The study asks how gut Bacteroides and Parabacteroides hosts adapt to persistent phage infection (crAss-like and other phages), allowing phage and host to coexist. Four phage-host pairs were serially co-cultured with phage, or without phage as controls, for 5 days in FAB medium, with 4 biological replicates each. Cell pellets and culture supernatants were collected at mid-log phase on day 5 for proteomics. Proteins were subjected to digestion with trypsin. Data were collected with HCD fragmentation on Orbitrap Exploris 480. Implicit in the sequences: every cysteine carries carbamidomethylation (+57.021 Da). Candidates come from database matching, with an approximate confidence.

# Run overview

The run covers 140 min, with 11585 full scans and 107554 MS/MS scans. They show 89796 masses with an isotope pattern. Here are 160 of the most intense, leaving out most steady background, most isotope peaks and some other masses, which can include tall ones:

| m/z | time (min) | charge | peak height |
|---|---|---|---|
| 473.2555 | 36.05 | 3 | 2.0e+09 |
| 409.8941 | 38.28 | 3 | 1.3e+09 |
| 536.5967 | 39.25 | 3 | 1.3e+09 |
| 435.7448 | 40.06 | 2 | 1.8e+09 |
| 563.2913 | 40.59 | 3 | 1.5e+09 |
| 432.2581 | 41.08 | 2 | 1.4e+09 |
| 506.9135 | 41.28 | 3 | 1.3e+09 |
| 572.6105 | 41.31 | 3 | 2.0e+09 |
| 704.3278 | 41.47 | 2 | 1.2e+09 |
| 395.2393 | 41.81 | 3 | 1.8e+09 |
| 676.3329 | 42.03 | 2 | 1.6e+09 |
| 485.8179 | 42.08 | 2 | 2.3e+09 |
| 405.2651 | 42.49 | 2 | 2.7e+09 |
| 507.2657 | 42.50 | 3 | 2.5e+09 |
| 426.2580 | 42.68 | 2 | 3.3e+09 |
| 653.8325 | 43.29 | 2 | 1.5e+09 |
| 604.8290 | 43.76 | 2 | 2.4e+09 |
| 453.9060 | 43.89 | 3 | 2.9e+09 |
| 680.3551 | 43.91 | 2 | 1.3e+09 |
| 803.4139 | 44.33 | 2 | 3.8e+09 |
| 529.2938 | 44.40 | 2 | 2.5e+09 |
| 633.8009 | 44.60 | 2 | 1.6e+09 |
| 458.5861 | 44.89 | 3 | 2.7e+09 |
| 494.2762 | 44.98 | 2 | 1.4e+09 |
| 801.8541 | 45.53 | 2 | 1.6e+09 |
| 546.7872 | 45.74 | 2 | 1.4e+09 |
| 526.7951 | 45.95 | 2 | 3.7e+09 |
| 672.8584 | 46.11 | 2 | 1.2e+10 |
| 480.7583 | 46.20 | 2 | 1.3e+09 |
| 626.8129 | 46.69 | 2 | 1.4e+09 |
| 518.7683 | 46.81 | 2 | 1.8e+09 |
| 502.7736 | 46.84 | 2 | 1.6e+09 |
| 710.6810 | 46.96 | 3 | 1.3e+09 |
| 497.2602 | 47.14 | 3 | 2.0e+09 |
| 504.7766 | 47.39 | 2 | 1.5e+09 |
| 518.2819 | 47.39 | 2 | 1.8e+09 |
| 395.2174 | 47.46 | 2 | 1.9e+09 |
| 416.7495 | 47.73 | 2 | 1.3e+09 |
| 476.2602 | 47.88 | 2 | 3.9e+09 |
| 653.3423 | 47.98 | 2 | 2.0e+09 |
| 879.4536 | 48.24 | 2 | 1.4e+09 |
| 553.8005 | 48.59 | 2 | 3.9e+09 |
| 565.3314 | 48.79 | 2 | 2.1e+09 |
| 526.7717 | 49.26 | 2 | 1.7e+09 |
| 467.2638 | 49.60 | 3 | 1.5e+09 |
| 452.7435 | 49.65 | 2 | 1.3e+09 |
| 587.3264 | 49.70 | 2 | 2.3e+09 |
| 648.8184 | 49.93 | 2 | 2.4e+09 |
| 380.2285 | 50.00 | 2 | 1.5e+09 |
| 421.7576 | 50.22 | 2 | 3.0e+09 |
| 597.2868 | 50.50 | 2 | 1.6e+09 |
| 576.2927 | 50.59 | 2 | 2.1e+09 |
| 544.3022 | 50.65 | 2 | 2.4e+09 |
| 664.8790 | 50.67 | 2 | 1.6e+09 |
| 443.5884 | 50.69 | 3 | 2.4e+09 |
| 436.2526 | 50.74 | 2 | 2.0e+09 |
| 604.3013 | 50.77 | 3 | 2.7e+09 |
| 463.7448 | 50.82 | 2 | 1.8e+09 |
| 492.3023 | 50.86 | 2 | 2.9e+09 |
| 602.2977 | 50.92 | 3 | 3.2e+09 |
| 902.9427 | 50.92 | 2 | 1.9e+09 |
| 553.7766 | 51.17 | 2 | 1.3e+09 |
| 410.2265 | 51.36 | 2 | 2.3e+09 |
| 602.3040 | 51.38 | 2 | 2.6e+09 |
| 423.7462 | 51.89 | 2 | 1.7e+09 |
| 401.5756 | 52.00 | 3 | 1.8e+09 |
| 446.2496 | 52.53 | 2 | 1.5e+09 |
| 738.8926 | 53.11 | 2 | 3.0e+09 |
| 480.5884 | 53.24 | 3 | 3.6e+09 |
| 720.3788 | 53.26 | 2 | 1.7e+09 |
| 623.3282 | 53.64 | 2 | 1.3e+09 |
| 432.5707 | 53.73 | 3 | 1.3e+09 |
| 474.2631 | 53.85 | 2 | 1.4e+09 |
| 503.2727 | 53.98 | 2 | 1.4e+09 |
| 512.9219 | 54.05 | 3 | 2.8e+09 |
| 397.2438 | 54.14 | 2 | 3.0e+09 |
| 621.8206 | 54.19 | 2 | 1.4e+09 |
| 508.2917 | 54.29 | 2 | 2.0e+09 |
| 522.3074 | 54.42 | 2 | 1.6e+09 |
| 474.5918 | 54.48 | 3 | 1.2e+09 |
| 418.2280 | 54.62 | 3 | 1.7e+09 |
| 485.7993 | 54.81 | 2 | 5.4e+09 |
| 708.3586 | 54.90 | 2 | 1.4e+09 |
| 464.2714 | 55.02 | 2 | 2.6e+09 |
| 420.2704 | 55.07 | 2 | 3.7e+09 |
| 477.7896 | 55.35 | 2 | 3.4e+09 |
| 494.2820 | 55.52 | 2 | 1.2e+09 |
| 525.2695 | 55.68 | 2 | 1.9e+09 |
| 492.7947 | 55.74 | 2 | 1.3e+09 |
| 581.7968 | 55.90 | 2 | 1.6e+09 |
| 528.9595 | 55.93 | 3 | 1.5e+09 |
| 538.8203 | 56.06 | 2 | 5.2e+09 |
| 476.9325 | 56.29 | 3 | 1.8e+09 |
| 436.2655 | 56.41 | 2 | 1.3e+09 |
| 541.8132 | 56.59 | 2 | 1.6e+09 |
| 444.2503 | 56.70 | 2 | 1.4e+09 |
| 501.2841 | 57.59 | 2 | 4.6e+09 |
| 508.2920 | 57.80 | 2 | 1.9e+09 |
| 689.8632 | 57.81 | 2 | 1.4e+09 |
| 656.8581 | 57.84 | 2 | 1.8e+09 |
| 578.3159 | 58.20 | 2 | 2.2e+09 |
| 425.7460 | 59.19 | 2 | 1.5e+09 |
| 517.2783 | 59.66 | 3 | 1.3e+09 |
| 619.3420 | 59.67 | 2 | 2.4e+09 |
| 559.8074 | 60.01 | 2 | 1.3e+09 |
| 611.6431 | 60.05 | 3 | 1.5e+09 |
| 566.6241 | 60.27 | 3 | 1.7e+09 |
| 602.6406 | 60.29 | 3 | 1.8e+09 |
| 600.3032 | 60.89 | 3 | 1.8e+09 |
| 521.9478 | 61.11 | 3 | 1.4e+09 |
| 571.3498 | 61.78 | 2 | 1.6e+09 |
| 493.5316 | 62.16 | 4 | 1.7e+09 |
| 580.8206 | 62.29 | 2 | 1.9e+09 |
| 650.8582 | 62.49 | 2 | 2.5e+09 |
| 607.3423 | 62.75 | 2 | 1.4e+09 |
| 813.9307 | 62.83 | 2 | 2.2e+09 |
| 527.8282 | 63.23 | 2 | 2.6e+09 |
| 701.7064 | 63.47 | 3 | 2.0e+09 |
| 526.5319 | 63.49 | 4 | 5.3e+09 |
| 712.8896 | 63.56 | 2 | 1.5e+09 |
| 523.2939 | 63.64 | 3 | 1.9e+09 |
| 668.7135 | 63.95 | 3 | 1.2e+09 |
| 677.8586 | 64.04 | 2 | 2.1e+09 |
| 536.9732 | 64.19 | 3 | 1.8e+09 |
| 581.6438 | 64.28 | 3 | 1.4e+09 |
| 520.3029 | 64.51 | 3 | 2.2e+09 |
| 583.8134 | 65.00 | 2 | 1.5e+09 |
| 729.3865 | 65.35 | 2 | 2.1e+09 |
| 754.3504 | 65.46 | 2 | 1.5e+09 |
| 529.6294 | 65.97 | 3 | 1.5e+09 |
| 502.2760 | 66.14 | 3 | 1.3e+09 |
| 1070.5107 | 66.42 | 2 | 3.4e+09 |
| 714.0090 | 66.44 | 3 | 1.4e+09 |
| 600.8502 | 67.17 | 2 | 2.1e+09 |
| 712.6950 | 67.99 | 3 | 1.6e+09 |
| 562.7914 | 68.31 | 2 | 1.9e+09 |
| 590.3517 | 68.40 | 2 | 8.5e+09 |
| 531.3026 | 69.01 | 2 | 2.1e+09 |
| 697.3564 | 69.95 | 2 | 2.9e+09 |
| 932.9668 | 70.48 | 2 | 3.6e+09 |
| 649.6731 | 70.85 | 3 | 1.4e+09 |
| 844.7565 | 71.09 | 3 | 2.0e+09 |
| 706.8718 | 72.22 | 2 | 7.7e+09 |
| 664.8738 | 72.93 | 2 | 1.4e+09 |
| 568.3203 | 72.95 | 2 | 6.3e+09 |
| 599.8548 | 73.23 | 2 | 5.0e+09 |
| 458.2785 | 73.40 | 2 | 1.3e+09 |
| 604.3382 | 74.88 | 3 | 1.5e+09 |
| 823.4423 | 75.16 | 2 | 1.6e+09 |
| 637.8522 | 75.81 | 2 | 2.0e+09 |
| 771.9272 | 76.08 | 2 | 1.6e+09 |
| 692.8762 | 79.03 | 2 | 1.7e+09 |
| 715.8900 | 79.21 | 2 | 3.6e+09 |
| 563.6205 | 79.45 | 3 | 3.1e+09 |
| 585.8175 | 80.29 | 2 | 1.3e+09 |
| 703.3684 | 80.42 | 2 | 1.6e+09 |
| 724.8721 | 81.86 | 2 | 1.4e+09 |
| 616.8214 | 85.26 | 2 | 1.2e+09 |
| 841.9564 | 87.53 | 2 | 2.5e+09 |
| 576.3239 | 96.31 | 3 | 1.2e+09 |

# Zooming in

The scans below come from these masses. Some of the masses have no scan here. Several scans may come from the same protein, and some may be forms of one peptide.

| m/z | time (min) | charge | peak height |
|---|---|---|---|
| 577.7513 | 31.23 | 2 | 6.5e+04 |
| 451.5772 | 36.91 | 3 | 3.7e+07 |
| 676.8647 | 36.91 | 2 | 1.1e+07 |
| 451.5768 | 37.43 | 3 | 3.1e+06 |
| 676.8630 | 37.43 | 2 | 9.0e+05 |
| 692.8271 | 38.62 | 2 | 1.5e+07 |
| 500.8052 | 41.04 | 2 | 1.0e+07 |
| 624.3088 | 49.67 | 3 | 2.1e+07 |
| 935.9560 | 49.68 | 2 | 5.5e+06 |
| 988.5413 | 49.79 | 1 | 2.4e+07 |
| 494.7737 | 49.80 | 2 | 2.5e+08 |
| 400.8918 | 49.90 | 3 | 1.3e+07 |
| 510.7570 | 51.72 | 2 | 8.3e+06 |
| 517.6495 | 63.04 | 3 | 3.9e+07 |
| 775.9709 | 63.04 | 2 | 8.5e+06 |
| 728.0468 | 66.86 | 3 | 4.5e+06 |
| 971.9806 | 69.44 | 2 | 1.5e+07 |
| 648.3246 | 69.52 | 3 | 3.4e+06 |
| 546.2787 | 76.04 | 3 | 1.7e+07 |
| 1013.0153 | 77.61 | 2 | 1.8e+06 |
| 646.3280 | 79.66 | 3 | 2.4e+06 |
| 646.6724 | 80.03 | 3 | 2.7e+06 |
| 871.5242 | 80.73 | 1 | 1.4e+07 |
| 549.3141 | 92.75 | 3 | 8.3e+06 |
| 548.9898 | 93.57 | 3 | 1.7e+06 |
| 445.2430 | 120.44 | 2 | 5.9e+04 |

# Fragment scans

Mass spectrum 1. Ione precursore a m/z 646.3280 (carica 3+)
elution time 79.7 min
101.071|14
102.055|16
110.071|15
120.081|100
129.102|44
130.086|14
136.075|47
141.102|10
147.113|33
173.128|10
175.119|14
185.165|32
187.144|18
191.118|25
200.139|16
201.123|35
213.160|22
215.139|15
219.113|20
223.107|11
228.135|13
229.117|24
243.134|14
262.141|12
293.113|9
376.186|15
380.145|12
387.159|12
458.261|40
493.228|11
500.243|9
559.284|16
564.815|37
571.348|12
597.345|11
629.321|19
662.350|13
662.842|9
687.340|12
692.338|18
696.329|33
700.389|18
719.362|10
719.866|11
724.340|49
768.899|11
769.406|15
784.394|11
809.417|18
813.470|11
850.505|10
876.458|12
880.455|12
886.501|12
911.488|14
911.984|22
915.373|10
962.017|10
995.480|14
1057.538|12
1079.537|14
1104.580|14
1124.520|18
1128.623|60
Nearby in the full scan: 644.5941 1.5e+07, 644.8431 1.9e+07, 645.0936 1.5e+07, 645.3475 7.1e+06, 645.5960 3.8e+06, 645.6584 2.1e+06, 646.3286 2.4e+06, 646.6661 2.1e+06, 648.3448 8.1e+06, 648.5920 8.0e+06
Ion assignments:
ion	m/z
y1-H2O	129.10
y4	458.26
b6	696.33
y1	147.11
y6	700.39
b10	1124.52
b7	809.42
Imm-E	102.06
y1-NH3	130.09
b9	995.48
b8	880.46
y5	571.35
y2	262.14
y9	1057.54
y7	813.47
Best match: RPSPEELADELEIPVDK (prob. 0.90)
Protein: RNA polymerase sigma factor RpoD family protein (DW712_18165, A0A139LR06, Bacteroides intestinalis)

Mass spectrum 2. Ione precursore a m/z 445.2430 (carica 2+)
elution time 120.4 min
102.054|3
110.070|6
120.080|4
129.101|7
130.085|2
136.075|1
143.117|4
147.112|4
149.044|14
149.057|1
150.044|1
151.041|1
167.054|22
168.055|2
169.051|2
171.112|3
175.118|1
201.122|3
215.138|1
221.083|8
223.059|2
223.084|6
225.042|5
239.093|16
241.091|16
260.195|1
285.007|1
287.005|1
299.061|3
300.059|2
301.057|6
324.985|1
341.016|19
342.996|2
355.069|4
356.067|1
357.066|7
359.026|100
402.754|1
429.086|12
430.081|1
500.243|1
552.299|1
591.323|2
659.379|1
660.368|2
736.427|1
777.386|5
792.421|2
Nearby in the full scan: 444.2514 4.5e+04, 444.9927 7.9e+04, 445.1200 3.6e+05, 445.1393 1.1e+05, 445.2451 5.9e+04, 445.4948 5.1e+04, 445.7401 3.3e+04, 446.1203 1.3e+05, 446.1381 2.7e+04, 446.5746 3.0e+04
Ion assignments: none made
Best match: no peptide assigned

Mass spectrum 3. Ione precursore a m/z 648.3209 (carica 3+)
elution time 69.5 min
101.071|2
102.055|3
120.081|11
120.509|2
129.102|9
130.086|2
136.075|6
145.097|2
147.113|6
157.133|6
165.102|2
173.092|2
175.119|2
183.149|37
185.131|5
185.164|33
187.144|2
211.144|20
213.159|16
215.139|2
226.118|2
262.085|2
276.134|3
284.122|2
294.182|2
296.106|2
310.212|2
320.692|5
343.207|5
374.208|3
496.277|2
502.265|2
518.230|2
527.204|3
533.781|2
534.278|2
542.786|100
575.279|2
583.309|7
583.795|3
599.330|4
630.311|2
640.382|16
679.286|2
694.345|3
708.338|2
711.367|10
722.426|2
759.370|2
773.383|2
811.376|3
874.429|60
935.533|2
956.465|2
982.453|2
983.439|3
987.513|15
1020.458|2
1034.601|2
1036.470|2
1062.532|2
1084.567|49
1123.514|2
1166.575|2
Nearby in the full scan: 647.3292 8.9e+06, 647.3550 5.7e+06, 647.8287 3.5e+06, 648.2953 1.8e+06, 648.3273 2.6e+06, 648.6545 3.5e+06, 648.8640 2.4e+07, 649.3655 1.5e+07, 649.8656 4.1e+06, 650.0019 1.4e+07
Ion assignments:
ion	m/z
b9	874.43
y6	640.38
Imm-F	120.08
a2	157.13
y6 2+	320.69
b2	185.13
y3	343.21
Imm-E	102.06
y11 2+	583.80
y11	1166.58
y1	175.12
b8-H2O	759.37
int. PAD	284.12
b7	630.31
y11-NH3 2+	575.28
Best match: ALESGATFPADNEPSIPAR (prob. 0.90)
Protein: Xylosidase/arabinosidase (xsa_1, A0A6N2WHZ2, Bacteroides intestinalis)
Another precursor seems to contribute: VLPIYQSTTFK, 2+, precursor 648.86. Ions: y1 147.11, b2 213.16, y2 294.18, b3 310.21, y4 496.28, y5 583.31, y6 711.37, y8 987.51, y9 1084.57

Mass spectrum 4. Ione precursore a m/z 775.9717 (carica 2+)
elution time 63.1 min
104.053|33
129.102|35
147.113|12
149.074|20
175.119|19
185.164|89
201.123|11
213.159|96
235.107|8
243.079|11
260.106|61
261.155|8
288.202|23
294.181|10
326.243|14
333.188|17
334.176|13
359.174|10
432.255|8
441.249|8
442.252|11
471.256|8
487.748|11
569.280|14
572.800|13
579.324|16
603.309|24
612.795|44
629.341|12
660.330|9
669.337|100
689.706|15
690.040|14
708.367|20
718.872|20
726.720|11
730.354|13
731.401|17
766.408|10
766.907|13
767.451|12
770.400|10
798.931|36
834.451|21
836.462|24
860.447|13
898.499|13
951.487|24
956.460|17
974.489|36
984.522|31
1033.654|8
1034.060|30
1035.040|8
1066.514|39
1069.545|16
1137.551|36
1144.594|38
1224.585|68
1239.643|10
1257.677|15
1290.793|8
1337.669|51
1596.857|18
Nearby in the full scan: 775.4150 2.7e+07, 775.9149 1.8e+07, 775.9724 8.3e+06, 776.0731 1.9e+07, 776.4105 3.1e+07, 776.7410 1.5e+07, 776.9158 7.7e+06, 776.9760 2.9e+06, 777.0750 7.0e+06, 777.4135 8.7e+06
Ion assignments:
ion	m/z
b2	213.16
a2	185.16
y1-H2O	129.10
precursor-NH3 2+	767.45
y1	147.11
y2	261.16
b12	1290.79
b9	1033.65
Best match: IVRLPLNQVGSLNK (prob. 0.90)
Protein: RNA polymerase sigma factor RpoD family protein (DW712_18165, A0A139LR06, Bacteroides intestinalis)
Another precursor seems to contribute: MQVGDKAPEILGINEKGEEIR, 3+, precursor 776.07. Ions: y1 175.12, b2 260.11, y2 288.20, b3 359.17, y5 603.31, b7 730.35, y6 731.40, y7 860.45, y8 974.49, y10 1144.59, b12 1239.64, y11 1257.68, y14 1596.86

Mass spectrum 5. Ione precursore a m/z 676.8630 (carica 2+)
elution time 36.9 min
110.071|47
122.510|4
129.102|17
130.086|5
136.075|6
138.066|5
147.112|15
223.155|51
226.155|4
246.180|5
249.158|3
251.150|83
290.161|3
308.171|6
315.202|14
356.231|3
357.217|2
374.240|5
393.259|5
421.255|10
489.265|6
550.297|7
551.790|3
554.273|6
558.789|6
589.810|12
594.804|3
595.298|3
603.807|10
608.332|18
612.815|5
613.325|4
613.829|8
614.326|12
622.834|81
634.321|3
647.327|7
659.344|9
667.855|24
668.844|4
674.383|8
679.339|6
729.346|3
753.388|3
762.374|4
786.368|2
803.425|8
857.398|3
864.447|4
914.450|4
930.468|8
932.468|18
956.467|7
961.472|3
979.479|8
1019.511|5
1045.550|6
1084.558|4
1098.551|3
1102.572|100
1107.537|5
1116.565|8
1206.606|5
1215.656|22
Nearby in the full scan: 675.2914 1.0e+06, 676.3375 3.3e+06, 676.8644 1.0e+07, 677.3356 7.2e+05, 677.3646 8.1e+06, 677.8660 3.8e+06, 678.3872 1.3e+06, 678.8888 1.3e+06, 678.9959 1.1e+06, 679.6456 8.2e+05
Ion assignments:
ion	m/z
y10	1102.57
b2	251.15
a2	223.16
Imm-H	110.07
precursor-H2O 2+	667.86
y11	1215.66
y11 2+	608.33
y8	932.47
y1-H2O	129.10
y1	147.11
b11 2+	603.81
b4	421.26
y6	674.38
b9	979.48
y7	803.43
b5	550.30
b3	308.17
y4	489.27
b6	679.34
y9	1045.55
b10 2+	554.27
y3	374.24
a4	393.26
y1-NH3	130.09
b11	1206.61
y2	246.18
b10	1107.54
b8	864.45
y10-H2O	1084.56
y8-H2O	914.45
b3-H2O	290.16
b11-NH3 2+	595.30
y10 2+	551.79
b11-H2O 2+	594.80
b9-H2O	961.47
y3-H2O	356.23
y3-NH3	357.22
Best match: HLGIEEGKDQVK (prob. 0.99)
Protein: S9 family peptidase (DWX27_14790, A0AAQ0RRE9, Bacteroides intestinalis)

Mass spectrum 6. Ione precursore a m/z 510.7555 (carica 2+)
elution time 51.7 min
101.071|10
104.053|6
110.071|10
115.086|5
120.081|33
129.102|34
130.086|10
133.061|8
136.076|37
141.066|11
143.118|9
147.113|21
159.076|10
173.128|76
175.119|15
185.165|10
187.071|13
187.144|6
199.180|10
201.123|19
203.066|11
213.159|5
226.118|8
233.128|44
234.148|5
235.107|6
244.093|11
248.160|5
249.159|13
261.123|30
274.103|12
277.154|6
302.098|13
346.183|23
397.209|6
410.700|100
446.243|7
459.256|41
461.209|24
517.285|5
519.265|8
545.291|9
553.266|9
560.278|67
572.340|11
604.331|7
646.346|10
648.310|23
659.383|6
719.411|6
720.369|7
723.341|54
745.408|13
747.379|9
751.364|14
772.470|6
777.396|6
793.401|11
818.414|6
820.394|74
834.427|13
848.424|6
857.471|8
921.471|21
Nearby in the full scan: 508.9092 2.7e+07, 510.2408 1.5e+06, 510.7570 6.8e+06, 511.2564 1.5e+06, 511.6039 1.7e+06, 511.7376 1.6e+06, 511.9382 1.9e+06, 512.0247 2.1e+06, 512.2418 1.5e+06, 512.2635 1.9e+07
Ion assignments:
ion	m/z
y7 2+	410.70
a2	173.13
y7	820.39
y5	560.28
y6	723.34
int. PY-CO	233.13
Imm-Y	136.08
int. PY	261.12
y4	461.21
y3	346.18
b2	201.12
y1	175.12
Best match: SLPYVDGNR (prob. 0.90)
Protein: S9 family peptidase (DWX27_14790, A0AAQ0RRE9, Bacteroides intestinalis)

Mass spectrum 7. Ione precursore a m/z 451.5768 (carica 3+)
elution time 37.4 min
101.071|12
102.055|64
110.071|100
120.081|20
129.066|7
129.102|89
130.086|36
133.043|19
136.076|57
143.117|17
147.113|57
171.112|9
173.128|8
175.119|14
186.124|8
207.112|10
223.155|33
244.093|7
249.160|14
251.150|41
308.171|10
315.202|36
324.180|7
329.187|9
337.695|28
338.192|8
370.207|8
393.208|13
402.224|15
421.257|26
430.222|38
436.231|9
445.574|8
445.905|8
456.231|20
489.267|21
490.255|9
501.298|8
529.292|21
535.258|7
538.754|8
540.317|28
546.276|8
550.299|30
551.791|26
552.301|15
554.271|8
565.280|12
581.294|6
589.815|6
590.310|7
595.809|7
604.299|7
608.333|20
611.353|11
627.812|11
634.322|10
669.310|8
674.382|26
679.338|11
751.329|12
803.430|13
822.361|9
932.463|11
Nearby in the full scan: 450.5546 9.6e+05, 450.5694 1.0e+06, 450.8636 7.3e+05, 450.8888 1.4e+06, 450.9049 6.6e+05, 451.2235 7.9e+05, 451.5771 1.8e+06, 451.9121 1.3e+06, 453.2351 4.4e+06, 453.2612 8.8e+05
Same neutral mass as scan 5, at another charge. The peaks in common include that scan's b10 2+, y1, y4, y6, y7, y8, y10 2+ and y11 2+.
Ion assignments:
ion	m/z
Imm-H	110.07
y1-H2O	129.10
Imm-E	102.06
y1	147.11
b2	251.15
y1-NH3	130.09
a2	223.16
b5	550.30
y6 2+	337.70
y6	674.38
y10 2+	551.79
b4	421.26
y4	489.27
y11 2+	608.33
int. LG-CO	143.12
y7-H2O 2+	393.21
y7	803.43
Imm-Q	101.07
y8	932.46
b6	679.34
b3	308.17
y6-NH3 2+	329.19
int. LG	171.11
precursor-NH3 3+	445.91
precursor-H2O 3+	445.57
b10 2+	554.27
int. GK	186.12
int. DQ	244.09
Best match: HLGIEEGKDQVK (prob. 0.99)
Protein: S9 family peptidase (DWX27_14790, A0AAQ0RRE9, Bacteroides intestinalis)

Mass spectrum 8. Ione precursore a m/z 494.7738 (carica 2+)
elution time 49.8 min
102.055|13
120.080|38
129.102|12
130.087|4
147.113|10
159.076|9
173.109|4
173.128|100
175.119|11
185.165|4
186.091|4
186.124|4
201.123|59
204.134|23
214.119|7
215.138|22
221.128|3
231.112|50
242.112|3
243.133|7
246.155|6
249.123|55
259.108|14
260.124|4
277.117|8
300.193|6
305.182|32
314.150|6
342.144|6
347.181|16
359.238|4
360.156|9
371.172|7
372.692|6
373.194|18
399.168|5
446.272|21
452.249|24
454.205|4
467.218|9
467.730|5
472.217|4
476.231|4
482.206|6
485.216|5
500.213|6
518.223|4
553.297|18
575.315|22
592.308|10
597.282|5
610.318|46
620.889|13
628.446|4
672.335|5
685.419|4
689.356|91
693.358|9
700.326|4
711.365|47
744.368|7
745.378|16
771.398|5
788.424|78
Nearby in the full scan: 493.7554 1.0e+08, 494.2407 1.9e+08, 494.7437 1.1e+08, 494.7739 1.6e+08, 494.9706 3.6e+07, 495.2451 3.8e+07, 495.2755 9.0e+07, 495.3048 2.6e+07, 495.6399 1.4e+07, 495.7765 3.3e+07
Ion assignments:
ion	m/z
a2	173.13
y6	689.36
y7	788.42
b2	201.12
y5	575.32
y4	446.27
Imm-E	102.06
y1	175.12
b3	300.19
y2	246.16
y6-NH3	672.34
y7-NH3	771.40
y3	359.24
Best match: SLVNESLAR (prob. 0.99)
Protein: RNA polymerase sigma factor RpoD family protein (DW712_18165, A0A139LR06, Bacteroides intestinalis)
Another precursor seems to contribute: EFTGTFTGK, 2+, precursor 494.24. Ions: y1 147.11, y2 204.13, b2 277.12, y3 305.18, y4 452.25, y5 553.30, y6 610.32, y7 711.37

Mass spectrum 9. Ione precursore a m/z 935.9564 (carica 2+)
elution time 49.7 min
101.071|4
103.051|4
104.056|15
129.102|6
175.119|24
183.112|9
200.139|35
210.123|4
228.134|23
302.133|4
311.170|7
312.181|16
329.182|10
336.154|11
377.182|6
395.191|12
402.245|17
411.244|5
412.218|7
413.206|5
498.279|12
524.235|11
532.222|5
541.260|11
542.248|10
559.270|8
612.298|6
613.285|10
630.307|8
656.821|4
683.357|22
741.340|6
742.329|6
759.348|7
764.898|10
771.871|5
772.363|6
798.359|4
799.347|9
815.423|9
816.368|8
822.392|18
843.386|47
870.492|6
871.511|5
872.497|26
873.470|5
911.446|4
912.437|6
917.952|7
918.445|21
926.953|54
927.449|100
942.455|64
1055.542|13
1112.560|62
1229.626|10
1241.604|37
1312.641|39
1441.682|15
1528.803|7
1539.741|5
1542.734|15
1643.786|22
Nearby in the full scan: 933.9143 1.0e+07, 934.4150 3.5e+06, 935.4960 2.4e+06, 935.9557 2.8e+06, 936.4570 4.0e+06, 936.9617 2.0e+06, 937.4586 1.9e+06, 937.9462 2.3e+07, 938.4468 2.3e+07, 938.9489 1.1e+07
Ion assignments:
ion	m/z
precursor-NH3 2+	927.45
y8	942.46
y10	1112.56
precursor-H2O 2+	926.95
y7	843.39
y12	1312.64
y11	1241.60
a2	200.14
y1	175.12
b2	228.13
y15	1643.79
y6	683.36
y15 2+	822.39
y2	312.18
y13	1441.68
y14	1542.73
y9	1055.54
y4	498.28
b5-H2O	541.26
b5-NH3	542.25
b3	329.18
b6-NH3	613.29
b8-NH3	799.35
b5	559.27
b8	816.37
b6	630.31
b4-H2O	412.22
b3-H2O	311.17
b7	759.35
b9-NH3	912.44
b7-NH3	742.33
b7-H2O	741.34
b6-H2O	612.30
y14 2+	771.87
b4-NH3	413.21
y3	411.24
b2-H2O	210.12
a1	101.07
b9-H2O	911.45
y12 2+	656.82
int. TEA	302.13
b8-H2O	798.36
Best match: QVTTEAEGIVCGQSVHR (prob. 0.99)
Protein: S9 family peptidase (DWX27_14790, A0AAQ0RRE9, Bacteroides intestinalis)

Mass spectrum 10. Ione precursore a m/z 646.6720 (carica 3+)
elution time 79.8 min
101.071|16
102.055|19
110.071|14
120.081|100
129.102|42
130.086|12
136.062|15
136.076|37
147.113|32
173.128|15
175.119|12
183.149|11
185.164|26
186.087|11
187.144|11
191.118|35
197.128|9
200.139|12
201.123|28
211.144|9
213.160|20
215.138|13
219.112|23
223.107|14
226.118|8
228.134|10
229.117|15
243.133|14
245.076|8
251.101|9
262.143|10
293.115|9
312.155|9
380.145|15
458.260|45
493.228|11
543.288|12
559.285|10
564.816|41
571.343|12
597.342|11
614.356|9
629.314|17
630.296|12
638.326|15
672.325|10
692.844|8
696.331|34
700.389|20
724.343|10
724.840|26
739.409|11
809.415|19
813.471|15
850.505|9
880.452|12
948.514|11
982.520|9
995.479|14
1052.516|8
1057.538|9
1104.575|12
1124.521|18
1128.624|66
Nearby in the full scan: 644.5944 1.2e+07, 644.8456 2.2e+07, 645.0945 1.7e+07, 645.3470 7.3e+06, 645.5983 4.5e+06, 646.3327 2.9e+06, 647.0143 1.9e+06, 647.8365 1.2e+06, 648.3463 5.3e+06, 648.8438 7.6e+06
Ion assignments:
ion	m/z
y4	458.26
y1-H2O	129.10
b6	696.33
y1	147.11
y6	700.39
b7	809.42
Imm-E	102.06
b10	1124.52
y7	813.47
b9	995.48
y5	571.34
b8	880.45
y1-NH3	130.09
int. PVD	312.16
y9	1057.54
Best match: RPSPEELADELEIPVDK as its M+1 isotope (prob. 0.99)
Protein: RNA polymerase sigma factor RpoD family protein (DW712_18165, A0A139LR06, Bacteroides intestinalis)

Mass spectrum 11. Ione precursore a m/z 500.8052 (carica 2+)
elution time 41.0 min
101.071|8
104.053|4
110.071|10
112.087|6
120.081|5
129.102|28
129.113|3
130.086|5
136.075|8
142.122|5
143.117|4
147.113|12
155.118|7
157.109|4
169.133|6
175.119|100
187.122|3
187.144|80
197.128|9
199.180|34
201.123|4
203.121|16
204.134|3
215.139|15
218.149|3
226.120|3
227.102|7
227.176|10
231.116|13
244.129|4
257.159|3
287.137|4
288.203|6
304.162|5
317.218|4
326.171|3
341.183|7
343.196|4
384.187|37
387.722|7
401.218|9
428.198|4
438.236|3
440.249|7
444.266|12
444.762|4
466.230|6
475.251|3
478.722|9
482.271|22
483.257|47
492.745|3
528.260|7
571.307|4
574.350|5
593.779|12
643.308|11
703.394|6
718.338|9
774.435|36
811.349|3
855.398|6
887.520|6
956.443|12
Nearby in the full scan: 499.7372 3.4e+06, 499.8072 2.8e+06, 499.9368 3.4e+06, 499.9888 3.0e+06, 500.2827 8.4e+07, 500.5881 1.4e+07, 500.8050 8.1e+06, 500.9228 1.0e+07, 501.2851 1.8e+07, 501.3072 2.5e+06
Ion assignments:
ion	m/z
y7	774.44
a2	199.18
y1-H2O	129.10
y8 2+	444.27
y1	147.11
b2	227.18
y7 2+	387.72
y6	703.39
y8	887.52
y5	574.35
y1-NH3	130.09
y3	317.22
y6-H2O 2+	343.20
y2	204.13
Best match: LLAEKELGK (prob. 0.99)
Protein: S9 family peptidase (DWX27_14790, A0AAQ0RRE9, Bacteroides intestinalis)
Another precursor seems to contribute: TIVMVTHNEEQAK, 3+, precursor 500.59. Ions: b2 215.14, y2 218.15, y4 475.25, y6 718.34, y7 855.40, y8 956.44

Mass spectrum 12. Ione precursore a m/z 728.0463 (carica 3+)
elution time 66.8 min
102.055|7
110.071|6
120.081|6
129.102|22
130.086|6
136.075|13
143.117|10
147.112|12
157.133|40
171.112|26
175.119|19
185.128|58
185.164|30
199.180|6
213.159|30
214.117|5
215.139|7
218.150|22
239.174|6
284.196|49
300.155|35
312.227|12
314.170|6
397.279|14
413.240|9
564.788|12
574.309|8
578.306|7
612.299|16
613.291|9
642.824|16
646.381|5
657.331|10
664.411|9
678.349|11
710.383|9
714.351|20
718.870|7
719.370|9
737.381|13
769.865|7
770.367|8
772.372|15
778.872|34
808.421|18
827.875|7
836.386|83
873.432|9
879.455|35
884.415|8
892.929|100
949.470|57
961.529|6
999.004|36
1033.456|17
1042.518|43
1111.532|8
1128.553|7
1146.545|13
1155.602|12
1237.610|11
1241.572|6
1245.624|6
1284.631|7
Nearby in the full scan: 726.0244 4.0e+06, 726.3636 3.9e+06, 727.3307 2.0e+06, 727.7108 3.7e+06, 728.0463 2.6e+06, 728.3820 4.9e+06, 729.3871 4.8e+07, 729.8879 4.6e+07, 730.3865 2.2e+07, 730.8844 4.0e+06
Ion assignments:
ion	m/z
y16 2+	892.93
y15 2+	836.39
b2	185.13
y17 2+	949.47
b3	284.20
a2	157.13
y18 2+	999.00
y14 2+	778.87
int. IV	213.16
int. IV-CO	185.16
y13 2+	714.35
y1	175.12
b4	397.28
y10 2+	564.79
y12 2+	657.33
y4	574.31
y16-NH3 2+	884.42
y14-NH3 2+	770.37
int. LT	215.14
y14-H2O 2+	769.87
y15-NH3 2+	827.88
Imm-E	102.06
Best match: AIVILDENGQPLTAGDNERR as its M+1 isotope (prob. 0.99)
Protein: Xylosidase/arabinosidase (xsa_1, A0A6N2WHZ2, Bacteroides intestinalis)

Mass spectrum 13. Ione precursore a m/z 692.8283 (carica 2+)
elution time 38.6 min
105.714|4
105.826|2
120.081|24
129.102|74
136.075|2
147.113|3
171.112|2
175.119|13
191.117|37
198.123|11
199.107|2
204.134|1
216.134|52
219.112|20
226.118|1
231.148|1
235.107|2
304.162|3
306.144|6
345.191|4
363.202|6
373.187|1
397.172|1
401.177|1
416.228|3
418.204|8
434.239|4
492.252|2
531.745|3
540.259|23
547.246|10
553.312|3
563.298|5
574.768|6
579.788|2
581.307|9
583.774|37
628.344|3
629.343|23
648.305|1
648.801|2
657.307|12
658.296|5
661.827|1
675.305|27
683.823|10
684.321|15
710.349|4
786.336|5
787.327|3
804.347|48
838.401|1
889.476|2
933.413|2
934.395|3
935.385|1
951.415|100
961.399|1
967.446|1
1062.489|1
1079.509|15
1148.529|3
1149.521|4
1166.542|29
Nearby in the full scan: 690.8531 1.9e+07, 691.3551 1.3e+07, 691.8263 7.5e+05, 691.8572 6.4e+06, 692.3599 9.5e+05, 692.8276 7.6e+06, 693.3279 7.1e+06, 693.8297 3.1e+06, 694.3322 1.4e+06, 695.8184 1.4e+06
Ion assignments:
ion	m/z
y7	951.42
int. SK	216.13
y6	804.35
y9 2+	583.77
a2	191.12
y9	1166.54
y5	675.31
Imm-F	120.08
y8 2+	540.26
b2	219.11
precursor-H2O 2+ isotope	684.32
y8	1079.51
y1	175.12
y10 2+	657.31
int. SK-H2O	198.12
precursor-H2O 2+	683.82
y4	547.25
b5	581.31
y3	418.20
y9-H2O 2+	574.77
b3	306.14
int. FSK	363.20
b5-H2O	563.30
y6-H2O	786.34
b6	710.35
int. FSK-H2O	345.19
b4	434.24
y9-NH3	1149.52
y7-NH3	934.40
b4-H2O	416.23
y2	304.16
y8-NH3 2+	531.75
y6-NH3	787.33
y9-H2O	1148.53
a5	553.31
y7-H2O	933.41
int. FS	235.11
y10-NH3 2+	648.80
y10-H2O 2+	648.31
b8	967.45
y8-NH3	1062.49
y3-NH3	401.18
b7	838.40
Best match: AFSKFEQENER (prob. 0.99)
Protein: RNA polymerase sigma factor RpoD family protein (DW712_18165, A0A139LR06, Bacteroides intestinalis)

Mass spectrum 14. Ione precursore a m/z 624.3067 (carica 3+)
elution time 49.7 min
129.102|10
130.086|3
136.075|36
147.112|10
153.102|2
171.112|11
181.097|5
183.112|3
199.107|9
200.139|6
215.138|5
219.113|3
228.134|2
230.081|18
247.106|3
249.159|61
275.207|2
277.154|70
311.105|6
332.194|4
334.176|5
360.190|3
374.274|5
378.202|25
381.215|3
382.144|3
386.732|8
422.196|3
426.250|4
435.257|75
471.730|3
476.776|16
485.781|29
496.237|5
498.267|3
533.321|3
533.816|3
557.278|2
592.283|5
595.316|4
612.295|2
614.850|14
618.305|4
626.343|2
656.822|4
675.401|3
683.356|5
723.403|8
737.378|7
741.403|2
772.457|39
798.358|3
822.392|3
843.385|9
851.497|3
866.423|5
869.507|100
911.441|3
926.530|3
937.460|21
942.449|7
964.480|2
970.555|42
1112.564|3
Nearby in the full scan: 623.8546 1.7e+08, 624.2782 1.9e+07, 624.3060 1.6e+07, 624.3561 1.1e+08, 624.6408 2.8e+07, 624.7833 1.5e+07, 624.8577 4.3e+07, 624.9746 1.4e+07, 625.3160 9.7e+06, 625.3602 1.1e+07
Same neutral mass as scan 9, in a different charge state and at about the same time. Recurring here: scan 9's b2, y6, y7, y8, y10, y12 2+ and y15 2+.
Ion assignments:
ion	m/z
y7	843.39
y8	942.45
a2	200.14
y6	683.36
precursor-H2O 3+	618.31
y12 2+	656.82
y15 2+	822.39
b8-H2O	798.36
y8 2+	471.73
b9-H2O	911.44
y10	1112.56
y7 2+	422.20
b2	228.13
b6-H2O	612.30
Best match: QVTTEAEGIVCGQSVHR (prob. 0.90)
Protein: S9 family peptidase (DWX27_14790, A0AAQ0RRE9, Bacteroides intestinalis)
Another precursor seems to contribute: YLTPPSVDVKK, 2+, precursor 623.86. Ions: y1 147.11, y2 275.21, b2 277.15, y3 374.27, b3 378.20, y6 675.40, y7 772.46, y8 869.51, y9 970.56

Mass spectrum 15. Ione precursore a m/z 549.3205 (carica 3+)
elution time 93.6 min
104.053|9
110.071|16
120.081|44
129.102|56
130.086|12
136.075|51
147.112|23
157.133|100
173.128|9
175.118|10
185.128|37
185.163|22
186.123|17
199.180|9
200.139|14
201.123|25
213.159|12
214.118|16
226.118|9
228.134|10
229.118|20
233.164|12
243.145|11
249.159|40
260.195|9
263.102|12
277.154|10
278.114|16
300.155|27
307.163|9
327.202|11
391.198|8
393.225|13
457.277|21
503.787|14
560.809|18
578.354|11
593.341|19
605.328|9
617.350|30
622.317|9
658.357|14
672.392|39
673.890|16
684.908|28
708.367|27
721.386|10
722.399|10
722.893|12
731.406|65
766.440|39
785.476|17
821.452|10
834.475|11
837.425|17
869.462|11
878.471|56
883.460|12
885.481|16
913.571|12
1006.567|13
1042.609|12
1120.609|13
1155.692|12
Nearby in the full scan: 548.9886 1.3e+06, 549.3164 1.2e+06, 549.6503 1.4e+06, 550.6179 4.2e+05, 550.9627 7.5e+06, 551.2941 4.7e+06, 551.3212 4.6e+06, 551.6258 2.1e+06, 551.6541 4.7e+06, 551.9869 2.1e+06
Ion assignments:
ion	m/z
y1-H2O	129.10
Imm-Y	136.08
a2	249.16
y13 2+	766.44
y6	672.39
y12 2+	684.91
y1	147.11
y7	785.48
y8	913.57
y10	1155.69
y1-NH3	130.09
y9	1042.61
int. NVL	327.20
y10 2+	578.35
b2	277.15
y2	260.20
b3	391.20
Best match: IYNVLEKLPDSLLK as its M+1 isotope (prob. 0.99)
Protein: Transcriptional regulator (EAJ06_12470, A0A4Q5HDM7, Bacteroides intestinalis)

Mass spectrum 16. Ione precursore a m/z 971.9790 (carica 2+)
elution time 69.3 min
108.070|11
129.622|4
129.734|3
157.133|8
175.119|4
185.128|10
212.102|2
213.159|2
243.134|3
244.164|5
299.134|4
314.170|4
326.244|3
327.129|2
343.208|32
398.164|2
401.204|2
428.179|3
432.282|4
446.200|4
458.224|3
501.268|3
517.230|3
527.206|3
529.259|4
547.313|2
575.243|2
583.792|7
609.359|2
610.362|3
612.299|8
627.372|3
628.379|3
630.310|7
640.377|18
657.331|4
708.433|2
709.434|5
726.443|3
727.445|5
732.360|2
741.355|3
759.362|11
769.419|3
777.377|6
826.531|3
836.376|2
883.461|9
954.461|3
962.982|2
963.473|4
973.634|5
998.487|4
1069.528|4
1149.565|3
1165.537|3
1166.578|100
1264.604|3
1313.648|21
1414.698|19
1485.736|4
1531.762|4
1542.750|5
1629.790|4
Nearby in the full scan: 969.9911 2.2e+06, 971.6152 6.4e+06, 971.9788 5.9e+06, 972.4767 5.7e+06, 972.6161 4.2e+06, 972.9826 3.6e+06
Same neutral mass as scan 3, at another charge and at about the same time. Recurring here: scan 3's b2, b7, y1, y3, y6, y11 and y11 2+.
Ion assignments:
ion	m/z
y11	1166.58
y3	343.21
y12	1313.65
y13	1414.70
y6	640.38
b8-H2O	759.36
b2	185.13
y8	883.46
a2	157.13
b7-H2O	612.30
y11 2+	583.79
b7	630.31
b8	777.38
y15	1542.75
b6	529.26
y14	1485.74
y12 2+	657.33
y10	1069.53
precursor-NH3 2+	963.47
y9	998.49
y16	1629.79
b3	314.17
y1	175.12
a6	501.27
y7	769.42
int. NEPS	428.18
int. LE	243.13
int. PADNE	527.21
b5	458.22
precursor-H2O 2+	962.98
int. PADN	398.16
b4	401.20
Best match: ALESGATFPADNEPSIPAR (prob. 0.99)
Protein: Xylosidase/arabinosidase (xsa_1, A0A6N2WHZ2, Bacteroides intestinalis)

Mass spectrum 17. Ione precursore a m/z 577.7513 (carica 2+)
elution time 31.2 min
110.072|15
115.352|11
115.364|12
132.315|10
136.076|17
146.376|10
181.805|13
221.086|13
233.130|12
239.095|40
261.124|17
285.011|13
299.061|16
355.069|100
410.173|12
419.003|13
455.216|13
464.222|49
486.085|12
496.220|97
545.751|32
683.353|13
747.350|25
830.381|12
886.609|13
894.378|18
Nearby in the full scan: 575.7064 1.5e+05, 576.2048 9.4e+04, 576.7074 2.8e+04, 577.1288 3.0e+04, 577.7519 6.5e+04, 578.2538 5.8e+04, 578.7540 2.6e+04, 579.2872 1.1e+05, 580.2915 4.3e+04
Ion assignments:
ion	m/z
y9 2+	496.22
y9-CH4SO 2+	464.22
precursor-CH4SO 2+	545.75
y7	747.35
y8	894.38
Imm-Y	136.08
b2	261.12
Imm-H	110.07
a2	233.13
y8-CH4SO	830.38
Best match: YPM[+15.9949]AGM[+15.9949]TSHK (prob. 0.90)
Protein: S9 family peptidase (DWX27_14790, A0AAQ0RRE9, Bacteroides intestinalis)

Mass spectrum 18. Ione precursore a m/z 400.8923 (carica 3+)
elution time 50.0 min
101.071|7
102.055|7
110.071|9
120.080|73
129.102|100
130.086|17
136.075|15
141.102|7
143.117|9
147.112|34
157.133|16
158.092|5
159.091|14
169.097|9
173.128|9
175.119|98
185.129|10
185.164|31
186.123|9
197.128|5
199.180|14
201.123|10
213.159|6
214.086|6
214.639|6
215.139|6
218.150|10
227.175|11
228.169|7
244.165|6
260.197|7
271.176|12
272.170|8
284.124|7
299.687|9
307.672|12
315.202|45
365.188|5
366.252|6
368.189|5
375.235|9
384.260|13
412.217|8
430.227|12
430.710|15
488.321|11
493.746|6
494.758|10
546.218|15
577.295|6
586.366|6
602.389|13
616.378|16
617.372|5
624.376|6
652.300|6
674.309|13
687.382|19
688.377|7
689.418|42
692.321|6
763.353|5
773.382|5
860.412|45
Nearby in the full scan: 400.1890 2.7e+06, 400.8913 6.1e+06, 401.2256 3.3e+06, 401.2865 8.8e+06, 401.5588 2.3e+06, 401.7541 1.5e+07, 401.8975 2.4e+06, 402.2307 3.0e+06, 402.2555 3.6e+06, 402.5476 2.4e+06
Ion assignments:
ion	m/z
y1-H2O	129.10
Imm-F	120.08
y3	315.20
y8	860.41
y1	147.11
a2	185.16
y1-NH3	130.09
y8 2+	430.71
int. PADFD	546.22
y6-H2O	674.31
y4	430.23
y9 2+	494.76
y2	218.15
y2-NH3	201.12
y4-H2O	412.22
int. PAD	284.12
y6	692.32
y5	577.30
b2	213.16
b6	624.38
y7	763.35
Best match: LVKPADFDPAK (prob. 0.99)
Protein: S9 family peptidase (DWX27_14790, A0AAQ0RRE9, Bacteroides intestinalis)

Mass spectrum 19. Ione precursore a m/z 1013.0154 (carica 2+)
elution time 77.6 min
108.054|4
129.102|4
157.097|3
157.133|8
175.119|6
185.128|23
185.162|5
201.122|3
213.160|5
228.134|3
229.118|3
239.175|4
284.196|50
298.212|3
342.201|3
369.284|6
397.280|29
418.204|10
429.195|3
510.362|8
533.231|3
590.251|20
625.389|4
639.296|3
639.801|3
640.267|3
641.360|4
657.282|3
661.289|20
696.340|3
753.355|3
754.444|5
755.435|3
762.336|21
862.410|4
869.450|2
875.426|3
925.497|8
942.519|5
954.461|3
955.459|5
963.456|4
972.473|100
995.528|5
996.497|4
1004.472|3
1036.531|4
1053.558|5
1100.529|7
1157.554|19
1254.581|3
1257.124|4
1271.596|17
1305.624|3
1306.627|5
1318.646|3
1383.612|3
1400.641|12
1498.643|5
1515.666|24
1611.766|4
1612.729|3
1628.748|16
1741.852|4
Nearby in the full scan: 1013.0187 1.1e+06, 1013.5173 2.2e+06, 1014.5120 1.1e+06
Ion assignments:
ion	m/z
y9	972.47
b3	284.20
b4	397.28
y14	1515.67
b2	185.13
y7	762.34
y6	661.29
y5	590.25
y11	1157.55
y12	1271.60
y15	1628.75
y13	1400.64
y3	418.20
b5	510.36
b9	925.50
a2	157.13
y10	1100.53
y1	175.12
a4	369.28
y14-NH3	1498.64
b10	1053.56
int. IV	213.16
b6	625.39
b10-NH3	1036.53
y16-H2O 2+	862.41
y9-H2O	954.46
int. LD	229.12
y8	875.43
y13-NH3	1383.61
int. LD-CO	201.12
y4	533.23
int. ILD	342.20
Best match: AIVILDENGQPLTAGDNER (prob. 0.99)
Protein: Xylosidase/arabinosidase (xsa_1, A0A6N2WHZ2, Bacteroides intestinalis)

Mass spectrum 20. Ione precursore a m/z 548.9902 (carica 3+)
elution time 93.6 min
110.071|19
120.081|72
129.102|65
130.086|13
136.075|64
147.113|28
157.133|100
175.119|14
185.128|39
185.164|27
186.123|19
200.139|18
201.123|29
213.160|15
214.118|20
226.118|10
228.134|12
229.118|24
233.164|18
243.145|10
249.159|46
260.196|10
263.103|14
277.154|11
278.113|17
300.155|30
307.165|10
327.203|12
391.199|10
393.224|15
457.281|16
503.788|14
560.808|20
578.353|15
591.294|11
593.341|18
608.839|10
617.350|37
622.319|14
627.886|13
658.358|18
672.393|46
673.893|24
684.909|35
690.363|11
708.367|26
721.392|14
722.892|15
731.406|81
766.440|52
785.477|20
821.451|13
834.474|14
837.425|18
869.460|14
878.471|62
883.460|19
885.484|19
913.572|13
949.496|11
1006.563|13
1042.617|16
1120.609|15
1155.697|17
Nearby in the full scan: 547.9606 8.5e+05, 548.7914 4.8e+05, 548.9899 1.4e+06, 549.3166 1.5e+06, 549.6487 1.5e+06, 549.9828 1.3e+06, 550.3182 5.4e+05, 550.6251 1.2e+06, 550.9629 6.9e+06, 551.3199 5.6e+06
Ion assignments:
ion	m/z
y1-H2O	129.10
Imm-Y	136.08
y13 2+	766.44
a2	249.16
y6	672.39
y12 2+	684.91
y1	147.11
y7	785.48
y10	1155.70
y9	1042.62
y10 2+	578.35
y11 2+	627.89
y1-NH3	130.09
y8	913.57
int. NVL	327.20
b2	277.15
b3	391.20
y2	260.20
Best match: IYNVLEKLPDSLLK (prob. 0.99)
Protein: Transcriptional regulator (EAJ06_12470, A0A4Q5HDM7, Bacteroides intestinalis)
Another precursor seems to contribute: ALDILNKGIDSLAFR, 3+, precursor 549.31. Ions: y1 175.12, b2 185.13, b3 300.16, y3 393.22, y5 593.34, y6 708.37, y7 821.45, y8 878.47, y9 1006.56, y10 1120.61

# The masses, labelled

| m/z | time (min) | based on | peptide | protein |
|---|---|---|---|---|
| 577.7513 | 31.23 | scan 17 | YPM[+15.9949]AGM[+15.9949]TSHK | S9 family peptidase (A0AAQ0RRE9) |
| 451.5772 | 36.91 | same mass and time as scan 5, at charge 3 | HLGIEEGKDQVK | S9 family peptidase (A0AAQ0RRE9) |
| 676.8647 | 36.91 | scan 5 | HLGIEEGKDQVK | S9 family peptidase (A0AAQ0RRE9) |
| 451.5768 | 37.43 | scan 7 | HLGIEEGKDQVK | S9 family peptidase (A0AAQ0RRE9) |
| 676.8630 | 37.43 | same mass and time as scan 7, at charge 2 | HLGIEEGKDQVK | S9 family peptidase (A0AAQ0RRE9) |
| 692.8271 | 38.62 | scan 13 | AFSKFEQENER | RNA polymerase sigma factor RpoD family protein (A0A139LR06) |
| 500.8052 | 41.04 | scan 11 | LLAEKELGK | S9 family peptidase (A0AAQ0RRE9) |
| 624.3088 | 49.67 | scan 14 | QVTTEAEGIVCGQSVHR | S9 family peptidase (A0AAQ0RRE9) |
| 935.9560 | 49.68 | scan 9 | QVTTEAEGIVCGQSVHR | S9 family peptidase (A0AAQ0RRE9) |
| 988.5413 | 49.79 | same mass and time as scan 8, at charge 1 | SLVNESLAR | RNA polymerase sigma factor RpoD family protein (A0A139LR06) |
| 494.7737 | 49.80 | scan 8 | SLVNESLAR | RNA polymerase sigma factor RpoD family protein (A0A139LR06) |
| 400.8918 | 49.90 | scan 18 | LVKPADFDPAK | S9 family peptidase (A0AAQ0RRE9) |
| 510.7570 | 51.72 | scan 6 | SLPYVDGNR | S9 family peptidase (A0AAQ0RRE9) |
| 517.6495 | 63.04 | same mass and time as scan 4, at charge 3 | IVRLPLNQVGSLNK | RNA polymerase sigma factor RpoD family protein (A0A139LR06) |
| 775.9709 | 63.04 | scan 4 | IVRLPLNQVGSLNK | RNA polymerase sigma factor RpoD family protein (A0A139LR06) |
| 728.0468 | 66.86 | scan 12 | AIVILDENGQPLTAGDNERR as its M+1 isotope | Xylosidase/arabinosidase (A0A6N2WHZ2) |
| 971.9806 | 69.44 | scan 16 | ALESGATFPADNEPSIPAR | Xylosidase/arabinosidase (A0A6N2WHZ2) |
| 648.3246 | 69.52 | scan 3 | ALESGATFPADNEPSIPAR | Xylosidase/arabinosidase (A0A6N2WHZ2) |
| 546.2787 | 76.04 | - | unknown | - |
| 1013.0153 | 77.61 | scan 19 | AIVILDENGQPLTAGDNER | Xylosidase/arabinosidase (A0A6N2WHZ2) |
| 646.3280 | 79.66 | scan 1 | RPSPEELADELEIPVDK | RNA polymerase sigma factor RpoD family protein (A0A139LR06) |
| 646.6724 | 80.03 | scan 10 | RPSPEELADELEIPVDK as its M+1 isotope | RNA polymerase sigma factor RpoD family protein (A0A139LR06) |
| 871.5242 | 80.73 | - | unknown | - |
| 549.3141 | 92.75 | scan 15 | IYNVLEKLPDSLLK as its M+1 isotope | Transcriptional regulator (A0A4Q5HDM7) |
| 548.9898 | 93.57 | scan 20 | IYNVLEKLPDSLLK | Transcriptional regulator (A0A4Q5HDM7) |
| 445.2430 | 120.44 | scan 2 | unknown | - |

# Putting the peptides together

- Scans 1, 4, 8, 10 and 13: 4 peptides of RNA polymerase sigma factor RpoD family protein (DW712_18165, A0A139LR06, Bacteroides intestinalis). These scans cover residues 124-137, 141-168 and 209-217 of its 286 residues.
- Scans 3, 12, 16 and 19: 3 peptides of Xylosidase/arabinosidase (xsa_1, A0A6N2WHZ2, Bacteroides intestinalis). These scans cover residues 168-186 and 203-222 of its 325 residues.
- Scans 5, 6, 7, 9, 11, 14, 17 and 18: 6 peptides of S9 family peptidase (DWX27_14790, A0AAQ0RRE9, Bacteroides intestinalis). These scans cover residues 97-105, 192-208, 256-265, 508-518, 579-590 and 597-605 of its 741 residues.